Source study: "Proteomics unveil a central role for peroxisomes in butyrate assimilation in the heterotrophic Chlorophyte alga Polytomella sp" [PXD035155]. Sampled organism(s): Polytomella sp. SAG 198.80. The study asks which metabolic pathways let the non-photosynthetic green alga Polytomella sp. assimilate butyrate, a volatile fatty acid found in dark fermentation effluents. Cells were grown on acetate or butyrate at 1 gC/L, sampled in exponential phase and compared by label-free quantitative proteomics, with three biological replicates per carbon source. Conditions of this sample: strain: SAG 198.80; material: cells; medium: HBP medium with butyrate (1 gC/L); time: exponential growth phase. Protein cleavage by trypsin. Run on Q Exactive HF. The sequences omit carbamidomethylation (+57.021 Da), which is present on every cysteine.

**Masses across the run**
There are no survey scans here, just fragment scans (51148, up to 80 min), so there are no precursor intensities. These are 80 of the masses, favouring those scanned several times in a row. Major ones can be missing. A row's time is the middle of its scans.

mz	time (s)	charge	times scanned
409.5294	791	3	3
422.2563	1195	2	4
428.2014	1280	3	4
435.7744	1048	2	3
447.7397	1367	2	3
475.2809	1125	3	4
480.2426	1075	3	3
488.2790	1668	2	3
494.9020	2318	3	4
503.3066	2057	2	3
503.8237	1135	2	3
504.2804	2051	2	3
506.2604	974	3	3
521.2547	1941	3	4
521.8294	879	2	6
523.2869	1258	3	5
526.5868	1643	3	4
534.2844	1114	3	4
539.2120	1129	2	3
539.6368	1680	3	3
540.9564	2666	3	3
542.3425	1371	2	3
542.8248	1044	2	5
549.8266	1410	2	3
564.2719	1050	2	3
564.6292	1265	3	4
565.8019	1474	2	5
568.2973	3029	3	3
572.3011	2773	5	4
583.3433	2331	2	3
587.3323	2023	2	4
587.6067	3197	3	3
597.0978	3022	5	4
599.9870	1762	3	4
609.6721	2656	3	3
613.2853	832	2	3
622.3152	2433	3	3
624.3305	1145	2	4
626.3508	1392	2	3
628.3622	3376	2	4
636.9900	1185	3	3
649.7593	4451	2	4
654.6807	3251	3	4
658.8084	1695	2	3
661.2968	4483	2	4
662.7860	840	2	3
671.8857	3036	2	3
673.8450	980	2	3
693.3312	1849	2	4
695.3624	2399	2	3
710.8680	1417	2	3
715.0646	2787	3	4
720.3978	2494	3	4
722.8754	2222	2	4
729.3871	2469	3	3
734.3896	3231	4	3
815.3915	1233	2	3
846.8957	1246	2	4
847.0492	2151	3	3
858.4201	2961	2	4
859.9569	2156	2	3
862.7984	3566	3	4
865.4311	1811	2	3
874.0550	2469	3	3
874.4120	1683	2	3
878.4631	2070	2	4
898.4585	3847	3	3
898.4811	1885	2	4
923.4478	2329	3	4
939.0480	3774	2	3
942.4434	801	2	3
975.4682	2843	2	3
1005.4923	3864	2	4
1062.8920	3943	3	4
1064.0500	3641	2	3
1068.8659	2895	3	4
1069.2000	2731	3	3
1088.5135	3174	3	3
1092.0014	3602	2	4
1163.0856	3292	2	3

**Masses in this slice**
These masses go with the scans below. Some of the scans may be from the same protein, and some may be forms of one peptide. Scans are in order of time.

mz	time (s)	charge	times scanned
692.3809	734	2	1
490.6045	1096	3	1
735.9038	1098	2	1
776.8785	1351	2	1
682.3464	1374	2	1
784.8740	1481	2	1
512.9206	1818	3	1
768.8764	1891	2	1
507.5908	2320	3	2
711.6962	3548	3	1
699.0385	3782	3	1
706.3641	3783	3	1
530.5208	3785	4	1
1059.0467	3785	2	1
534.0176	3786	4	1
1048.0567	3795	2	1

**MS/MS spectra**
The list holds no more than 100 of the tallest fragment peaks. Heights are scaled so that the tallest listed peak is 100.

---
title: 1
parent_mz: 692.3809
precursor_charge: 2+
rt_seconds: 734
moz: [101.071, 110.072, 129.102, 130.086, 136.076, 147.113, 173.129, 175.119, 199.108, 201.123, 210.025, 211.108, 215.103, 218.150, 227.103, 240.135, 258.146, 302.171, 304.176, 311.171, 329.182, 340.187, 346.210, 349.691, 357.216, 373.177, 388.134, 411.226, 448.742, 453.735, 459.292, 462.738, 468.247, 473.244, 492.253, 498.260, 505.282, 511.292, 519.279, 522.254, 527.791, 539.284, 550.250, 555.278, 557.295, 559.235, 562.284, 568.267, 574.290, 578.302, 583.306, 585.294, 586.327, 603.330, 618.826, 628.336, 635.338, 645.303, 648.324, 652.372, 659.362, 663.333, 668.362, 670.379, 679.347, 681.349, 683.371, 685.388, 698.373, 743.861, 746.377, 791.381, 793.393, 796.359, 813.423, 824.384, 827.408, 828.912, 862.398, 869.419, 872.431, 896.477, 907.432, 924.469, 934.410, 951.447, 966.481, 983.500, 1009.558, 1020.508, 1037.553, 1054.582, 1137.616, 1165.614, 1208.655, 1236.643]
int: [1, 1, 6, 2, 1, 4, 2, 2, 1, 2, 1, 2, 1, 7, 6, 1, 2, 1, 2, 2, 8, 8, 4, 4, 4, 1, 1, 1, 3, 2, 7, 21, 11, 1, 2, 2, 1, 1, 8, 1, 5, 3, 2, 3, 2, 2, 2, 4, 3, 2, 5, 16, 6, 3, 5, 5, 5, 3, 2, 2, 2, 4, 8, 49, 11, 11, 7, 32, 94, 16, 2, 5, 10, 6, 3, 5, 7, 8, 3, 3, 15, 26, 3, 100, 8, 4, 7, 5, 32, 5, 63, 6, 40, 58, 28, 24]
Rank 1: FRGHSIPELQAK as its M+1 isotope
Certainty: 99%
Protein: Citrate synthase (PPAR00522_LOCUS15355, A0A6U0X887, Polytomella parva)
Fragment annotation:
- 147.113: y1
- 218.150: y2
- 346.210: y3
- 459.292: y4
- 685.388: y6
- 304.176: b2
- 498.260: b4
- 585.294: b5
- 698.373: b6
- 349.691: b6++
- 924.469: b8
- 462.738: b8++
- 1037.553: b9
- 519.279: b9++
- 1165.614: b10
- 583.306: b10++
- 1236.643: b11
- 618.826: b11++
- 129.102: y1-H2O
- 130.086: y1-NH3
- 201.123: y2-NH3
- 329.182: y3-NH3
- 668.362: y6-NH3
- 568.267: b5-NH3
- 681.349: b6-NH3
- 453.735: b8-H2O++
- 557.295: a5
- 670.379: a6
- 896.477: a8
- 1009.558: a9
- 1137.616: a10
- 1208.655: a11
- 683.371: prec-NH3++
- 199.108: int(PE-CO)
- 227.103: int(PE)
- 340.187: int(IPE)
- 468.247: int(PELQ)
- 539.284: int(PELQA)
- 101.071: Q immonium
- 110.072: H immonium

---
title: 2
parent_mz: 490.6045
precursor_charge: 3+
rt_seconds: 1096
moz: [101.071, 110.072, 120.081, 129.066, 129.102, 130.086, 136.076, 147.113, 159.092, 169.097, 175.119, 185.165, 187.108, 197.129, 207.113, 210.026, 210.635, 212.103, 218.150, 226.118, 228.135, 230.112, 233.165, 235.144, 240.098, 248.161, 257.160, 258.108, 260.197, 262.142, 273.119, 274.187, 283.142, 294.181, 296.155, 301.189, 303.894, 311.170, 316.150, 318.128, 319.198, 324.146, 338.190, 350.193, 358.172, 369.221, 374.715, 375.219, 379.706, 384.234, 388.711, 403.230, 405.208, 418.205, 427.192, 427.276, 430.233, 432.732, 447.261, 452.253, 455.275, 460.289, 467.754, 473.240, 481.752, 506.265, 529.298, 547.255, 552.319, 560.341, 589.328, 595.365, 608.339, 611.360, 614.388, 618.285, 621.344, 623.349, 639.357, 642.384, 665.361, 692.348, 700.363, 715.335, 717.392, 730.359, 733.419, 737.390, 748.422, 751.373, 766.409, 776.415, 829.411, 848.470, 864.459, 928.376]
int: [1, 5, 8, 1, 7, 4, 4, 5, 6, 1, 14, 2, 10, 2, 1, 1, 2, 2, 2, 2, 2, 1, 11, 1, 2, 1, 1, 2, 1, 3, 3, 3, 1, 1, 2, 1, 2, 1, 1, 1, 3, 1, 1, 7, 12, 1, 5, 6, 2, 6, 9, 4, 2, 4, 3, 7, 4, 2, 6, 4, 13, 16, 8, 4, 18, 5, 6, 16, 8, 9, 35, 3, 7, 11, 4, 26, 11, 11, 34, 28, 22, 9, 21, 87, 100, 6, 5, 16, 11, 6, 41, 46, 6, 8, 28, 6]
Rank 1: KTVAELIPAEQDR
Certainty: 99%
Protein: Citrate synthase (PPAR00522_LOCUS15355, A0A6U0X887, Polytomella parva)
Fragment annotation:
- 175.119: y1
- 418.205: y3
- 618.285: y5
- 715.335: y6
- 358.172: y6++
- 529.298: b5
- 642.384: b6
- 273.119: y2-NH3
- 614.388: a6
- 101.071: Q immonium

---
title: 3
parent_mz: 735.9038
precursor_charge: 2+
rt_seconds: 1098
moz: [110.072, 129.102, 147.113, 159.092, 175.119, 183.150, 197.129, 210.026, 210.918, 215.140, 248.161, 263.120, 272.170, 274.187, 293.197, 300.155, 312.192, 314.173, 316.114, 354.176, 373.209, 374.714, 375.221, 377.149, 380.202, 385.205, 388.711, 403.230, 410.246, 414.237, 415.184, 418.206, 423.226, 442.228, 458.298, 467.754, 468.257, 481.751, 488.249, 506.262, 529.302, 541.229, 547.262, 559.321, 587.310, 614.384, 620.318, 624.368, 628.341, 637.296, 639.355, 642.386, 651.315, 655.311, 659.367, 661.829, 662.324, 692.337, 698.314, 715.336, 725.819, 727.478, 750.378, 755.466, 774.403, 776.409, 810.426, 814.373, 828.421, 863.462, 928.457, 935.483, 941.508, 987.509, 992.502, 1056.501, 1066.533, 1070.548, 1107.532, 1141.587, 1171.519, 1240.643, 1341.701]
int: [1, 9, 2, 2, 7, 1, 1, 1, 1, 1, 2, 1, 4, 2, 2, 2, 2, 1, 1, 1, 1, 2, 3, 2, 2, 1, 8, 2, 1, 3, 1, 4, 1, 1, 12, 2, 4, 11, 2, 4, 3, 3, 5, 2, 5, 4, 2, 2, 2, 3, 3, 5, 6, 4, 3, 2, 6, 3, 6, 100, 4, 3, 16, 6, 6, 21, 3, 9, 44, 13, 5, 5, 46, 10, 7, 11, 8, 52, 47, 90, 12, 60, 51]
Rank 1: KTVAELIPAEQDR as its M+1 isotope
Certainty: 99%
Protein: Citrate synthase (PPAR00522_LOCUS15355, A0A6U0X887, Polytomella parva)
Fragment annotation:
- 175.119: y1
- 418.206: y3
- 715.336: y6
- 828.421: y7
- 941.508: y8
- 1070.548: y9
- 1141.587: y10
- 1240.643: y11
- 1341.701: y12
- 529.302: b5
- 642.386: b6
- 755.466: b7
- 698.314: y6-NH3
- 312.192: b3-NH3
- 624.368: b6-H2O
- 614.384: a6
- 300.155: int(VAE)
- 314.173: int(AEL)
- 541.229: int(PAEQD)

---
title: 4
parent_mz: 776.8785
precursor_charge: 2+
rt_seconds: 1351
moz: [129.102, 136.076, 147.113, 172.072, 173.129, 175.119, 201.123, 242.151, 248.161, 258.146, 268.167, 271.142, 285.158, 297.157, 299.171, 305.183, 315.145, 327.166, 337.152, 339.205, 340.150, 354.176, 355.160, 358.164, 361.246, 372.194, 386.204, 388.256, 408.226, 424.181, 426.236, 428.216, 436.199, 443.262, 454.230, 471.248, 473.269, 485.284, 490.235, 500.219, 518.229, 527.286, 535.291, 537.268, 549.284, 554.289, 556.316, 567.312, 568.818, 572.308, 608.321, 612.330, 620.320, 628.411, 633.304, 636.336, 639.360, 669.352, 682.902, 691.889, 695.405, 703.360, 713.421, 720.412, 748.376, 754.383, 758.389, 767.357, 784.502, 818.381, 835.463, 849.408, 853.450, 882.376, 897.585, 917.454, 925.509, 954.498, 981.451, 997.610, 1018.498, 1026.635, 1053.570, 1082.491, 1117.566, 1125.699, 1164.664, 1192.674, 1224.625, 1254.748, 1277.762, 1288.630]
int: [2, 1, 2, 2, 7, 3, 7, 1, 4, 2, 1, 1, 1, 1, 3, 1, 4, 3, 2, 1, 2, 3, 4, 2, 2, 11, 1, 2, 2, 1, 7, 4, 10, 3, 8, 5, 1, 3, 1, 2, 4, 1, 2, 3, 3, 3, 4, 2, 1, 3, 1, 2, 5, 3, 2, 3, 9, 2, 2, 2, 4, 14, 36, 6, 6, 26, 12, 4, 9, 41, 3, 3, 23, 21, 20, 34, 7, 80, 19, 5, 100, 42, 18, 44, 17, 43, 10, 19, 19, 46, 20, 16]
Rank 1: SLGNVTVDM[Oxidation]AIGGM[Oxidation]R
Certainty: 99%
Protein: Citrate synthase (PPAR00522_LOCUS15355, A0A6U0X887, Polytomella parva)
Fragment annotation:
- 175.119: y1
- 436.199: y4
- 549.284: y5
- 620.320: y6
- 767.357: y7
- 882.376: y8
- 981.451: y9
- 1082.491: y10
- 201.123: b2
- 258.146: b3
- 372.194: b4
- 471.248: b5
- 572.308: b6
- 1117.566: b11
- 485.284: y5-CH4SO
- 703.360: y7-CH4SO
- 818.381: y8-CH4SO
- 917.454: y9-CH4SO
- 1018.498: y10-CH4SO
- 1288.630: y13-CH4SO
- 354.176: b4-H2O
- 355.160: b4-NH3
- 454.230: b5-NH3
- 554.289: b6-H2O
- 173.129: a2
- 443.262: a5

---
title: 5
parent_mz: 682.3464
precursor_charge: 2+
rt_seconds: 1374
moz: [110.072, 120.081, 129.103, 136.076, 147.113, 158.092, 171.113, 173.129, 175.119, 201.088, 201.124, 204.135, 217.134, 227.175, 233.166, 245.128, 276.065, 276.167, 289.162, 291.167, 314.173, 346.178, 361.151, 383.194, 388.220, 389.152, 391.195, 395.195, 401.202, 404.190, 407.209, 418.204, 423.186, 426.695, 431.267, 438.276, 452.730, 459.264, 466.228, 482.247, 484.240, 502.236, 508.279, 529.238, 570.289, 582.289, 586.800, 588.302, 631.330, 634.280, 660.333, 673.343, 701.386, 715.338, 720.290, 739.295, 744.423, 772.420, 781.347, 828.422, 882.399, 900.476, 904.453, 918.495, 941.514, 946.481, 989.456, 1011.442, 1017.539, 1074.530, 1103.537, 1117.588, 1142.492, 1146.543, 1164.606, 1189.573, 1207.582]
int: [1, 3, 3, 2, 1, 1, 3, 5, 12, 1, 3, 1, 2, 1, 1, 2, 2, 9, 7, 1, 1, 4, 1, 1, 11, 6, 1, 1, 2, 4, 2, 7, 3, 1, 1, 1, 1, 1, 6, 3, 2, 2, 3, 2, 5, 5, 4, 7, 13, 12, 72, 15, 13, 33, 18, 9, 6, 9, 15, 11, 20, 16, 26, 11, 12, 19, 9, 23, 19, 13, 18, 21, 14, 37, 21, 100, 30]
Relative to scan 2, this peptide measures about 106.11 Da lighter. Shared peaks include scan 2's y1, y3 and y6. Shifted by that mass: that scan's b5 to 423.186 (b4 here).
Rank 1: TVAELIPAEQDR + a sodium ion in place of a proton (+21.982 Da) (site open)
Certainty: 90%
Protein: Citrate synthase (PPAR00522_LOCUS15355, A0A6U0X887, Polytomella parva)
Fragment annotation:
- 175.119: y1
- 418.204: y3
- 715.338: y6
- 828.422: y7
- 941.514: y8
- 582.289: y10++
- 201.124: b2
- 423.186: b4
- 946.481: b9
- 1189.573: b11
- 158.092: y1-NH3
- 529.238: y4-H2O
- 1146.543: y10-NH3
- 173.129: a2
- 918.495: a9
- 673.343: prec-H2O++

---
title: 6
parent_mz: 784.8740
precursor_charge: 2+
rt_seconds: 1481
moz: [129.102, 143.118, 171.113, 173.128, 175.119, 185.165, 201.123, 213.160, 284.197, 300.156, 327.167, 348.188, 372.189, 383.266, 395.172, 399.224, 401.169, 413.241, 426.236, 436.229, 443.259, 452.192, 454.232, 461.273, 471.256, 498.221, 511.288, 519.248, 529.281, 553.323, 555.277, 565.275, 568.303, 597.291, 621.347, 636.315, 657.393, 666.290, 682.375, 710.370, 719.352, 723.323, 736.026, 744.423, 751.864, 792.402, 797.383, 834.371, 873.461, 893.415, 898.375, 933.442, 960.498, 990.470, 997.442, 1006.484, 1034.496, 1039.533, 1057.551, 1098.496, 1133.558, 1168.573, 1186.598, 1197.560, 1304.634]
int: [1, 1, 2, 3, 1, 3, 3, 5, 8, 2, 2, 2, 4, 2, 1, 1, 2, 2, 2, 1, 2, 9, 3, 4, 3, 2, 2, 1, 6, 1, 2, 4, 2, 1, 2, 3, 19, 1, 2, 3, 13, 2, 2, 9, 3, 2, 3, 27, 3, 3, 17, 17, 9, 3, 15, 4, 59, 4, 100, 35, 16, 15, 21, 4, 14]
Compared with scan 4, this peptide measures about 15.99 Da heavier. The peaks in common include that scan's b2, b4, b5 and y1. Shifted by that mass: that scan's y4 to 452.192, y5 to 565.275, y6 to 636.315, y8 to 898.375, y9 to 997.442.
Rank 1: SLGNVTVDM[Oxidation]AIGGM[Dioxidation]R
Certainty: 90%
Protein: Citrate synthase (PPAR00522_LOCUS15355, A0A6U0X887, Polytomella parva)
Fragment annotation:
- 175.119: y1
- 395.172: y3
- 452.192: y4
- 565.275: y5
- 636.315: y6
- 898.375: y8
- 997.442: y9
- 1098.496: y10
- 1197.560: y11
- 201.123: b2
- 372.189: b4
- 471.256: b5
- 933.442: b9
- 719.352: y7-CH4SO
- 1034.496: y10-CH4SO
- 1133.558: y11-CH4SO
- 1304.634: y13-CH4SO
- 454.232: b5-NH3
- 555.277: b6-NH3
- 173.128: a2
- 443.259: a5

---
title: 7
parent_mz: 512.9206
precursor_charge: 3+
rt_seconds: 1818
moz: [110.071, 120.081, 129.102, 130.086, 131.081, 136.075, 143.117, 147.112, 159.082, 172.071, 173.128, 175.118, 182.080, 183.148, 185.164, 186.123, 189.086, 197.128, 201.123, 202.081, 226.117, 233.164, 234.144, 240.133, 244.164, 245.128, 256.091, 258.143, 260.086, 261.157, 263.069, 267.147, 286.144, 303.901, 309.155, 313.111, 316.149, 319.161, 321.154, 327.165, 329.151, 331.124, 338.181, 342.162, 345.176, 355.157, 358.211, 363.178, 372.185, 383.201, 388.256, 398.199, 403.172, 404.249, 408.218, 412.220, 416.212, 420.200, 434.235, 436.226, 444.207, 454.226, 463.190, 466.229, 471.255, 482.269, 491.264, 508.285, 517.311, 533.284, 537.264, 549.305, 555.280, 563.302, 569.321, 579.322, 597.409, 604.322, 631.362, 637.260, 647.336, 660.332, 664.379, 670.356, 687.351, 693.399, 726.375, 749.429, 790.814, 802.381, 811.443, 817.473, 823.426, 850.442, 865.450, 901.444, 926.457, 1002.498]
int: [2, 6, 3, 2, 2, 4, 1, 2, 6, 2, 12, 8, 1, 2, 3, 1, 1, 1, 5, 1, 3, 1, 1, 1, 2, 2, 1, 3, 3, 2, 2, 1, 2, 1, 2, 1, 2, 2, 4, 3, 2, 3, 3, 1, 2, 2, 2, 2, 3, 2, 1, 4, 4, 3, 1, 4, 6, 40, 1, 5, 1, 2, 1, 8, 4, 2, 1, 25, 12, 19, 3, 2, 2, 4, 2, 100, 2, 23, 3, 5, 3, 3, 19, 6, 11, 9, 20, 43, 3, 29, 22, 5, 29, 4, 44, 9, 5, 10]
Compared with scan 4, the neutral mass is about 16.00 Da lighter. The peaks in common include scan 4's b2, b3, b4, b5 and y1. Moved by the same mass: that scan's y4 to 420.200, y5 to 533.284, y6 to 604.322.
Rank 1: SLGNVTVDM[Oxidation]AIGGMR
Certainty: 99%
Protein: Citrate synthase (PPAR00522_LOCUS15355, A0A6U0X887, Polytomella parva)
Fragment annotation:
- 175.118: y1
- 363.178: y3
- 420.200: y4
- 533.284: y5
- 267.147: y5++
- 604.322: y6
- 201.123: b2
- 258.143: b3
- 372.185: b4
- 471.255: b5
- 403.172: y4-NH3
- 802.381: y8-CH4SO
- 1002.498: y10-CH4SO
- 240.133: b3-H2O
- 355.157: b4-NH3
- 454.226: b5-NH3
- 555.280: b6-NH3
- 173.128: a2

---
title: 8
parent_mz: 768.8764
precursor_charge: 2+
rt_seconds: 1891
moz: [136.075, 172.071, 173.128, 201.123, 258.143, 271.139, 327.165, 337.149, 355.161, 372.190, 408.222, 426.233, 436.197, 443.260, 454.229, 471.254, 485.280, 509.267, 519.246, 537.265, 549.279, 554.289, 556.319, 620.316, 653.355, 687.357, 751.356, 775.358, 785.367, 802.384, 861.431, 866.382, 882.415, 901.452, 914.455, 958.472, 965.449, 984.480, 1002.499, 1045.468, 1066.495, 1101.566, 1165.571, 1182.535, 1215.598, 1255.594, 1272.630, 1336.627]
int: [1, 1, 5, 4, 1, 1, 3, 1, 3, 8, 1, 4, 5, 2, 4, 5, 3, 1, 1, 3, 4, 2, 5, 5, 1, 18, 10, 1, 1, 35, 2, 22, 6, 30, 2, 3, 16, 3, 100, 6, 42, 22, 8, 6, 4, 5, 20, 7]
The same neutral mass as scan 7, at another charge. A modification may sit on another residue here, which would move the fragments between the two sites. Recurring here: that scan's b2, b3, b4 and b5.
Rank 1: SLGNVTVDMAIGGM[Oxidation]R
Certainty: 99%
Protein: Citrate synthase (PPAR00522_LOCUS15355, A0A6U0X887, Polytomella parva)
Fragment annotation:
- 436.197: y4
- 549.279: y5
- 620.316: y6
- 751.356: y7
- 866.382: y8
- 965.449: y9
- 1066.495: y10
- 1165.571: y11
- 1336.627: y13
- 201.123: b2
- 258.143: b3
- 372.190: b4
- 471.254: b5
- 1101.566: b11
- 1215.598: b13
- 485.280: y5-CH4SO
- 556.319: y6-CH4SO
- 687.357: y7-CH4SO
- 802.384: y8-CH4SO
- 901.452: y9-CH4SO
- 1002.499: y10-CH4SO
- 1272.630: y13-CH4SO
- 355.161: b4-NH3
- 454.229: b5-NH3
- 554.289: b6-H2O
- 653.355: b7-H2O
- 173.128: a2
- 443.260: a5
- 271.139: int(GNV)

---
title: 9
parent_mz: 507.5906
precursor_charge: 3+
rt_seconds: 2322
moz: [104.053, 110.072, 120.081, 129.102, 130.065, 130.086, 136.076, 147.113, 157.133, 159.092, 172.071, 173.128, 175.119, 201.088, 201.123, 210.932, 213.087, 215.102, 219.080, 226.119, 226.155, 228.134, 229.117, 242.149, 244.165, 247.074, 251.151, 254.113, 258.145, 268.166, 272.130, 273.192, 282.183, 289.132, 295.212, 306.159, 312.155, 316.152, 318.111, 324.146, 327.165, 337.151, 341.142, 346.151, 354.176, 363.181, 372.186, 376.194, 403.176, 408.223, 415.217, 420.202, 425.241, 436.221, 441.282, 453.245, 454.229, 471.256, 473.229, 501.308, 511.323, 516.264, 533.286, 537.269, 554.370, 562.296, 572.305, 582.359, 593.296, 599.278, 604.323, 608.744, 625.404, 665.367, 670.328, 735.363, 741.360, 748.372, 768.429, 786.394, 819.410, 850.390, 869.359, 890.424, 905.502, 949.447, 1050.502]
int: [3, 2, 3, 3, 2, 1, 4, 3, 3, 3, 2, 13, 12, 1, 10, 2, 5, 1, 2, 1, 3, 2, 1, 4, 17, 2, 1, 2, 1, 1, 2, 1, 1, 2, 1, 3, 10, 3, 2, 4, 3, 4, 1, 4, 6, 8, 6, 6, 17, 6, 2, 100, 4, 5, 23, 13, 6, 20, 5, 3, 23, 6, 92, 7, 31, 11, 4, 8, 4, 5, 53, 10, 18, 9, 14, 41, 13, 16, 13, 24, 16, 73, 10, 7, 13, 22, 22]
Relative to scan 8, this peptide measures about 15.99 Da lighter. Recurring here: scan 8's b2, b3, b4 and b5. Shifted by that mass: scan 8's y4 to 420.202, y5 to 533.286, y6 to 604.323, y7 to 735.363, y8 to 850.390.
Rank 1: SLGNVTVDMAIGGMR
Certainty: 99%
Protein: Citrate synthase (PPAR00522_LOCUS15355, A0A6U0X887, Polytomella parva)
Fragment annotation:
- 175.119: y1
- 306.159: y2
- 363.181: y3
- 420.202: y4
- 533.286: y5
- 604.323: y6
- 735.363: y7
- 850.390: y8
- 1050.502: y10
- 201.123: b2
- 258.145: b3
- 372.186: b4
- 471.256: b5
- 572.305: b6
- 786.394: b8
- 289.132: y2-NH3
- 346.151: y3-NH3
- 403.176: y4-NH3
- 516.264: y5-NH3
- 354.176: b4-H2O
- 453.245: b5-H2O
- 454.229: b5-NH3
- 173.128: a2
- 172.071: int(GN)
- 215.102: int(VD)
- 219.080: int(DM-CO)
- 228.134: int(IGG)
- 242.149: int(AIG)
- 247.074: int(DM)
- 316.152: int(TVD)
- 318.111: int(DMA)
- 415.217: int(VTVD)
- 104.053: M immonium

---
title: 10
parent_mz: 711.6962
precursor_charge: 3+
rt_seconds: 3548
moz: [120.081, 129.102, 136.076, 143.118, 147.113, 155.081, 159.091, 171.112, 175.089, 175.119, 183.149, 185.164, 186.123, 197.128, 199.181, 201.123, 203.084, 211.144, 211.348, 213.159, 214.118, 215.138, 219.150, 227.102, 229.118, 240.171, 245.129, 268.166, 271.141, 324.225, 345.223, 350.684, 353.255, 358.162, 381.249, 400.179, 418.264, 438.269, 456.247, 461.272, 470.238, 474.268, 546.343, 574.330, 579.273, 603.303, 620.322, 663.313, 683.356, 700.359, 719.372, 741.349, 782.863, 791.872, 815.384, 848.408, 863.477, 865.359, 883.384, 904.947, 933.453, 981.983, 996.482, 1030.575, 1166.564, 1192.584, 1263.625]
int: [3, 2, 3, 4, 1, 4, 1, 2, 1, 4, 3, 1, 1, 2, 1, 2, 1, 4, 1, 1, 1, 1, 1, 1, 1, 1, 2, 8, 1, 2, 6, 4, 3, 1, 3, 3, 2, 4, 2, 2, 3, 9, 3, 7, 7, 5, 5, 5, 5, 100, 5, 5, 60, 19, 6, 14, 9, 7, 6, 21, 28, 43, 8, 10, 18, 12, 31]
Rank 1: GIPGLLWETSLLDPEEGIR, carrying a potassium ion in place of a proton (+37.956 Da) at an undetermined site
Certainty: 90%
Protein: Citrate synthase (PPAR00522_LOCUS15355, A0A6U0X887, Polytomella parva)
Fragment annotation:
- 175.119: y1
- 345.223: y3
- 474.268: y4
- 603.303: y5
- 700.359: y6
- 350.684: y6++
- 815.384: y7
- 791.872: y13++
- 848.408: y14++
- 904.947: y15++
- 933.453: y16++
- 981.983: y17++
- 171.112: b2
- 268.166: b3
- 438.269: b5
- 782.863: y13-H2O++
- 143.118: a2
- 240.171: a3
- 155.081: int(PG)
- 183.149: int(IP-CO)
- 201.123: int(SL)
- 211.144: int(IP)
- 227.102: int(PE)
- 229.118: int(LD)
- 381.249: int(IPGL)
- 159.091: W immonium

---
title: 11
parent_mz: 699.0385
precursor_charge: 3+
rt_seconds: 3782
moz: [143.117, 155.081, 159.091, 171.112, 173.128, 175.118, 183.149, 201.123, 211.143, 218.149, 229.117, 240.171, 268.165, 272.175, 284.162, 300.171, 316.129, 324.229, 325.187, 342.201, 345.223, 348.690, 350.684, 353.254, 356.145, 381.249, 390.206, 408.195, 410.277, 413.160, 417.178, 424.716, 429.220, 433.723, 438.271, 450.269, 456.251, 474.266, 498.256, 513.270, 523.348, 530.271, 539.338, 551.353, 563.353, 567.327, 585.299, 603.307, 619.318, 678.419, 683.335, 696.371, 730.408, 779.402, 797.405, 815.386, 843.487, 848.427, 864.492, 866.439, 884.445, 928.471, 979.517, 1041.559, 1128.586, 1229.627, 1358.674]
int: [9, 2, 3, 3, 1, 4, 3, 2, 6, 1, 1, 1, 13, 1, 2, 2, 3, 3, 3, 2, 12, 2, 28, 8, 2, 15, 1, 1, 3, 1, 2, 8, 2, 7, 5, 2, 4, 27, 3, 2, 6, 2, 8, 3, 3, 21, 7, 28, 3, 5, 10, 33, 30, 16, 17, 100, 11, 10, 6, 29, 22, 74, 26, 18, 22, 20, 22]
Compared with scan 10, the neutral mass is about 37.97 Da lighter. The peaks in common include that scan's b3, b5, y1, y3, y4, y5, y6++ and y7.
Rank 1: GIPGLLWETSLLDPEEGIR
Certainty: 99%
Protein: Citrate synthase (PPAR00522_LOCUS15355, A0A6U0X887, Polytomella parva)
Fragment annotation:
- 175.118: y1
- 345.223: y3
- 474.266: y4
- 603.307: y5
- 350.684: y6++
- 815.386: y7
- 408.195: y7++
- 928.471: y8
- 1041.559: y9
- 1128.586: y10
- 1229.627: y11
- 1358.674: y12
- 171.112: b2
- 268.165: b3
- 325.187: b4
- 438.271: b5
- 551.353: b6
- 456.251: y4-H2O
- 585.299: y5-H2O
- 683.335: y6-NH3
- 143.117: a2
- 240.171: a3
- 410.277: a5
- 155.081: int(PG)
- 173.128: int(SL-CO)
- 183.149: int(IP-CO)
- 201.123: int(SL)
- 211.143: int(IP)
- 229.117: int(LD)
- 272.175: int(LW-CO)
- 300.171: int(LW)
- 316.129: int(WE)
- 342.201: int(LLD)
- 356.145: int(PEE)
- 381.249: int(IPGL)
- 417.178: int(WET)
- 567.327: int(PGLLW)
- 696.371: int(PGLLWE)
- 159.091: W immonium

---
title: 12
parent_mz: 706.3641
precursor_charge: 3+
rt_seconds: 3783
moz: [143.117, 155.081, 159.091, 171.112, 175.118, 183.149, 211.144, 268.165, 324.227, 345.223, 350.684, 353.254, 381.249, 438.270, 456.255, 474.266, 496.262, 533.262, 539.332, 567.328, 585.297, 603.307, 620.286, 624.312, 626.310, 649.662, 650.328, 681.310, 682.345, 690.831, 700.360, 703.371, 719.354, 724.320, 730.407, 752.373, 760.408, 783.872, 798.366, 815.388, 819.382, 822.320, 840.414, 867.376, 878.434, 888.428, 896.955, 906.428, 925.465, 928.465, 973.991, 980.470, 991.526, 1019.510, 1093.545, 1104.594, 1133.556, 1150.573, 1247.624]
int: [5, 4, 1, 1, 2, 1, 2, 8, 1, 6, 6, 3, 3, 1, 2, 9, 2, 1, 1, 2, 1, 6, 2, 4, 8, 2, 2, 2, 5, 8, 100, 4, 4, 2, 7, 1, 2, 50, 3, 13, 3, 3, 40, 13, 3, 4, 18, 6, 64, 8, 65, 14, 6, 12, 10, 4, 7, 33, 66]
Rank 1: no reliable match

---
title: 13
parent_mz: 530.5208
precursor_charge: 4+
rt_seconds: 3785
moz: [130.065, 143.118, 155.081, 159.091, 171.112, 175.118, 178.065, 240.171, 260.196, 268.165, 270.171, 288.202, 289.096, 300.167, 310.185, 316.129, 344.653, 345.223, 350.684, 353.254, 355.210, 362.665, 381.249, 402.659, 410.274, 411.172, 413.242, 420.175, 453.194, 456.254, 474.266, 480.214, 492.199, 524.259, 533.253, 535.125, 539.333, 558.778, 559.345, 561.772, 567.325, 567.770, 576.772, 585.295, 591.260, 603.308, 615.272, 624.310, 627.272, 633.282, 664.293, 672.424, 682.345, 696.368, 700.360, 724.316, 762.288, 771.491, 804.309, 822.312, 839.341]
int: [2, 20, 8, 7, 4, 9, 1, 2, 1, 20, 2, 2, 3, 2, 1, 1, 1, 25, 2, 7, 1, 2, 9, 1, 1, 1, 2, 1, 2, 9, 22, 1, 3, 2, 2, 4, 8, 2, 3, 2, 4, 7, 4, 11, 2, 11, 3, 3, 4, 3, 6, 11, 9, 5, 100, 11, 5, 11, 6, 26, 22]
Against scan 11, this peptide measures about 23.96 Da heavier. The peaks in common include scan 11's b2, b3, y1, y3, y4, y5 and y6++. Moved by the same mass, divided by the ion's charge: that scan's y7 to 839.341, y7++ to 420.175.
Rank 1: GIPGLLWETSLLDPEEGIR, carrying an aluminium ion in place of three protons (+23.958 Da) at an undetermined site
Certainty: 90%
Protein: Citrate synthase (PPAR00522_LOCUS15355, A0A6U0X887, Polytomella parva)
Fragment annotation:
- 175.118: y1
- 288.202: y2
- 345.223: y3
- 474.266: y4
- 603.308: y5
- 700.360: y6
- 350.684: y6++
- 839.341: y7
- 420.175: y7++
- 576.772: y10++
- 171.112: b2
- 268.165: b3
- 456.254: y4-H2O
- 585.295: y5-H2O
- 682.345: y6-H2O
- 822.312: y7-NH3
- 411.172: y7-H2O++
- 524.259: y9-H2O++
- 567.770: y10-H2O++
- 143.118: a2
- 240.171: a3
- 155.081: int(PG)
- 300.167: int(LW)
- 316.129: int(WE)
- 381.249: int(IPGL)
- 453.194: int(SLLD[Cation:Al])
- 567.325: int(PGLLW)
- 696.368: int(PGLLWE)
- 159.091: W immonium

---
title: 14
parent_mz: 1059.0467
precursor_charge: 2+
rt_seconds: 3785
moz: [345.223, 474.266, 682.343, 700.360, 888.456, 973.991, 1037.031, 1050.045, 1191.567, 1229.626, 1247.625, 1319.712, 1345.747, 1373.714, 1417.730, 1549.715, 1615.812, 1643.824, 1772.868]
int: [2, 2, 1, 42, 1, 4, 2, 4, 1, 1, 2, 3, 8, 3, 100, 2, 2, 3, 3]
Rank 1: GIPGLLWETSLLDPEEGIR with a sodium ion in place of a proton (+21.982 Da) (unlocalised)
Certainty: 40%
Protein: Citrate synthase (PPAR00522_LOCUS15355, A0A6U0X887, Polytomella parva), if the peptide is right
Fragment annotation:
- 345.223: y3
- 474.266: y4
- 700.360: y6
- 1229.626: y11
- 973.991: y17++
- 888.456: b8
- 1417.730: b13
- 1643.824: b15
- 1772.868: b16
- 682.343: y6-H2O
- 1549.715: y13-NH3
- 1050.045: prec-H2O++

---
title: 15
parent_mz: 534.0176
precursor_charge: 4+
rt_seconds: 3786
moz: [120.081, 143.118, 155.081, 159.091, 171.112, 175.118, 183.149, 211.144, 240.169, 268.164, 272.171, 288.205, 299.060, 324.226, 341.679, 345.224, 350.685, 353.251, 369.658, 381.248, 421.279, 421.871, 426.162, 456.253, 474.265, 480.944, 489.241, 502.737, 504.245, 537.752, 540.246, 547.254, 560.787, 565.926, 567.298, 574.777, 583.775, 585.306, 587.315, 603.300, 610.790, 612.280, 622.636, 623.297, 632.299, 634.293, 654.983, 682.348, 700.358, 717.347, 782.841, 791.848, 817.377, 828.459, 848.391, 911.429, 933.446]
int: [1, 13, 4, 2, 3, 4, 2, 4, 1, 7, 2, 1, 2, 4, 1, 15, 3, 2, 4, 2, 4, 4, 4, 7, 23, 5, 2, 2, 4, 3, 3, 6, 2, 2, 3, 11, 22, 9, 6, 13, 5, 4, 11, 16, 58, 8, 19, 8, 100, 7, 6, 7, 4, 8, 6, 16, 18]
Against scan 11, the neutral mass is about 37.95 Da heavier. Shared peaks include that scan's b2, b3, y1, y3, y4, y5 and y6++.
Rank 1: GIPGLLWETSLLDPEEGIR with a calcium ion in place of two protons (+37.947 Da) (unlocalised)
Certainty: 90%
Protein: Citrate synthase (PPAR00522_LOCUS15355, A0A6U0X887, Polytomella parva)
Fragment annotation:
- 175.118: y1
- 288.205: y2
- 345.224: y3
- 474.265: y4
- 603.300: y5
- 700.358: y6
- 350.685: y6++
- 540.246: y9++
- 583.775: y10++
- 634.293: y11++
- 791.848: y13++
- 848.391: y14++
- 933.446: y16++
- 171.112: b2
- 268.164: b3
- 456.253: y4-H2O
- 585.306: y5-H2O
- 682.348: y6-H2O
- 341.679: y6-H2O++
- 782.841: y13-H2O++
- 143.118: a2
- 240.169: a3
- 155.081: int(PG)
- 183.149: int(IP-CO)
- 211.144: int(IP)
- 381.248: int(IPGL)
- 159.091: W immonium

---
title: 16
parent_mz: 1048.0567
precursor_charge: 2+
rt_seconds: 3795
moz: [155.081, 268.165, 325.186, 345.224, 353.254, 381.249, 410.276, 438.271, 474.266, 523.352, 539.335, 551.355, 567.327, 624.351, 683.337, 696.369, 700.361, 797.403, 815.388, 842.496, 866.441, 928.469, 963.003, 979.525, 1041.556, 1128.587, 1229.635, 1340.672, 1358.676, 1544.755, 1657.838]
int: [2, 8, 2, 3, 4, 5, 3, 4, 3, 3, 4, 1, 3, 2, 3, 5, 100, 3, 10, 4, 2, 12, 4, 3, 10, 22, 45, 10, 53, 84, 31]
Same neutral mass as scan 11, at another charge and at about the same time. Shared peaks include scan 11's y3, y4, y7, y8, y9, y10, y11 and y12.
Rank 1: GIPGLLWETSLLDPEEGIR
Certainty: 99%
Protein: Citrate synthase (PPAR00522_LOCUS15355, A0A6U0X887, Polytomella parva)
Fragment annotation:
- 345.224: y3
- 474.266: y4
- 700.361: y6
- 815.388: y7
- 928.469: y8
- 1041.556: y9
- 1128.587: y10
- 1229.635: y11
- 1358.676: y12
- 1544.755: y13
- 1657.838: y14
- 963.003: y17++
- 268.165: b3
- 325.186: b4
- 438.271: b5
- 551.355: b6
- 683.337: y6-NH3
- 1340.672: y12-H2O
- 410.276: a5
- 155.081: int(PG)
- 381.249: int(IPGL)
- 567.327: int(PGLLW)
- 696.369: int(PGLLWE)

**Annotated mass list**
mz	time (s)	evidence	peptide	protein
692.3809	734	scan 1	FRGHSIPELQAK as its M+1 isotope	Citrate synthase (A0A6U0X887)
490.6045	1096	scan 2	KTVAELIPAEQDR	Citrate synthase (A0A6U0X887)
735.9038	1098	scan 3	KTVAELIPAEQDR as its M+1 isotope	Citrate synthase (A0A6U0X887)
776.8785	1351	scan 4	SLGNVTVDM[Oxidation]AIGGM[Oxidation]R	Citrate synthase (A0A6U0X887)
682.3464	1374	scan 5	TVAELIPAEQDR, carrying a sodium ion in place of a proton (+21.982 Da) at an undetermined site	Citrate synthase (A0A6U0X887)
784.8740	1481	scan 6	SLGNVTVDM[Oxidation]AIGGM[Dioxidation]R	Citrate synthase (A0A6U0X887)
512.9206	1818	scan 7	SLGNVTVDM[Oxidation]AIGGMR	Citrate synthase (A0A6U0X887)
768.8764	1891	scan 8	SLGNVTVDMAIGGM[Oxidation]R	Citrate synthase (A0A6U0X887)
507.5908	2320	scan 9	SLGNVTVDMAIGGMR	Citrate synthase (A0A6U0X887)
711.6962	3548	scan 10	GIPGLLWETSLLDPEEGIR and a potassium ion in place of a proton (+37.956 Da), position not fixed by the fragments	Citrate synthase (A0A6U0X887)
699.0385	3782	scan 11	GIPGLLWETSLLDPEEGIR	Citrate synthase (A0A6U0X887)
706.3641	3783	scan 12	no label	-
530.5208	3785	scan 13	GIPGLLWETSLLDPEEGIR with an aluminium ion in place of three protons (+23.958 Da); the site is not settled	Citrate synthase (A0A6U0X887)
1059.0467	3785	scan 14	GIPGLLWETSLLDPEEGIR with a sodium ion in place of a proton (+21.982 Da); the site is not settled (only a guess)	Citrate synthase (A0A6U0X887), if the peptide is right
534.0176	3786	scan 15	GIPGLLWETSLLDPEEGIR with a calcium ion in place of two protons (+37.947 Da) (unlocalised)	Citrate synthase (A0A6U0X887)
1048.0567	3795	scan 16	GIPGLLWETSLLDPEEGIR	Citrate synthase (A0A6U0X887)

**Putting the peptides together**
- Scans 1, 2, 3, 4, 5, 6, 7, 8, 9, 10, 11, 13, 15 and 16: 5 peptides of Citrate synthase (PPAR00522_LOCUS15355, A0A6U0X887, Polytomella parva). These scans cover residues 37-49 and 61-106 of its 463 residues. Scan 14 may belong here too.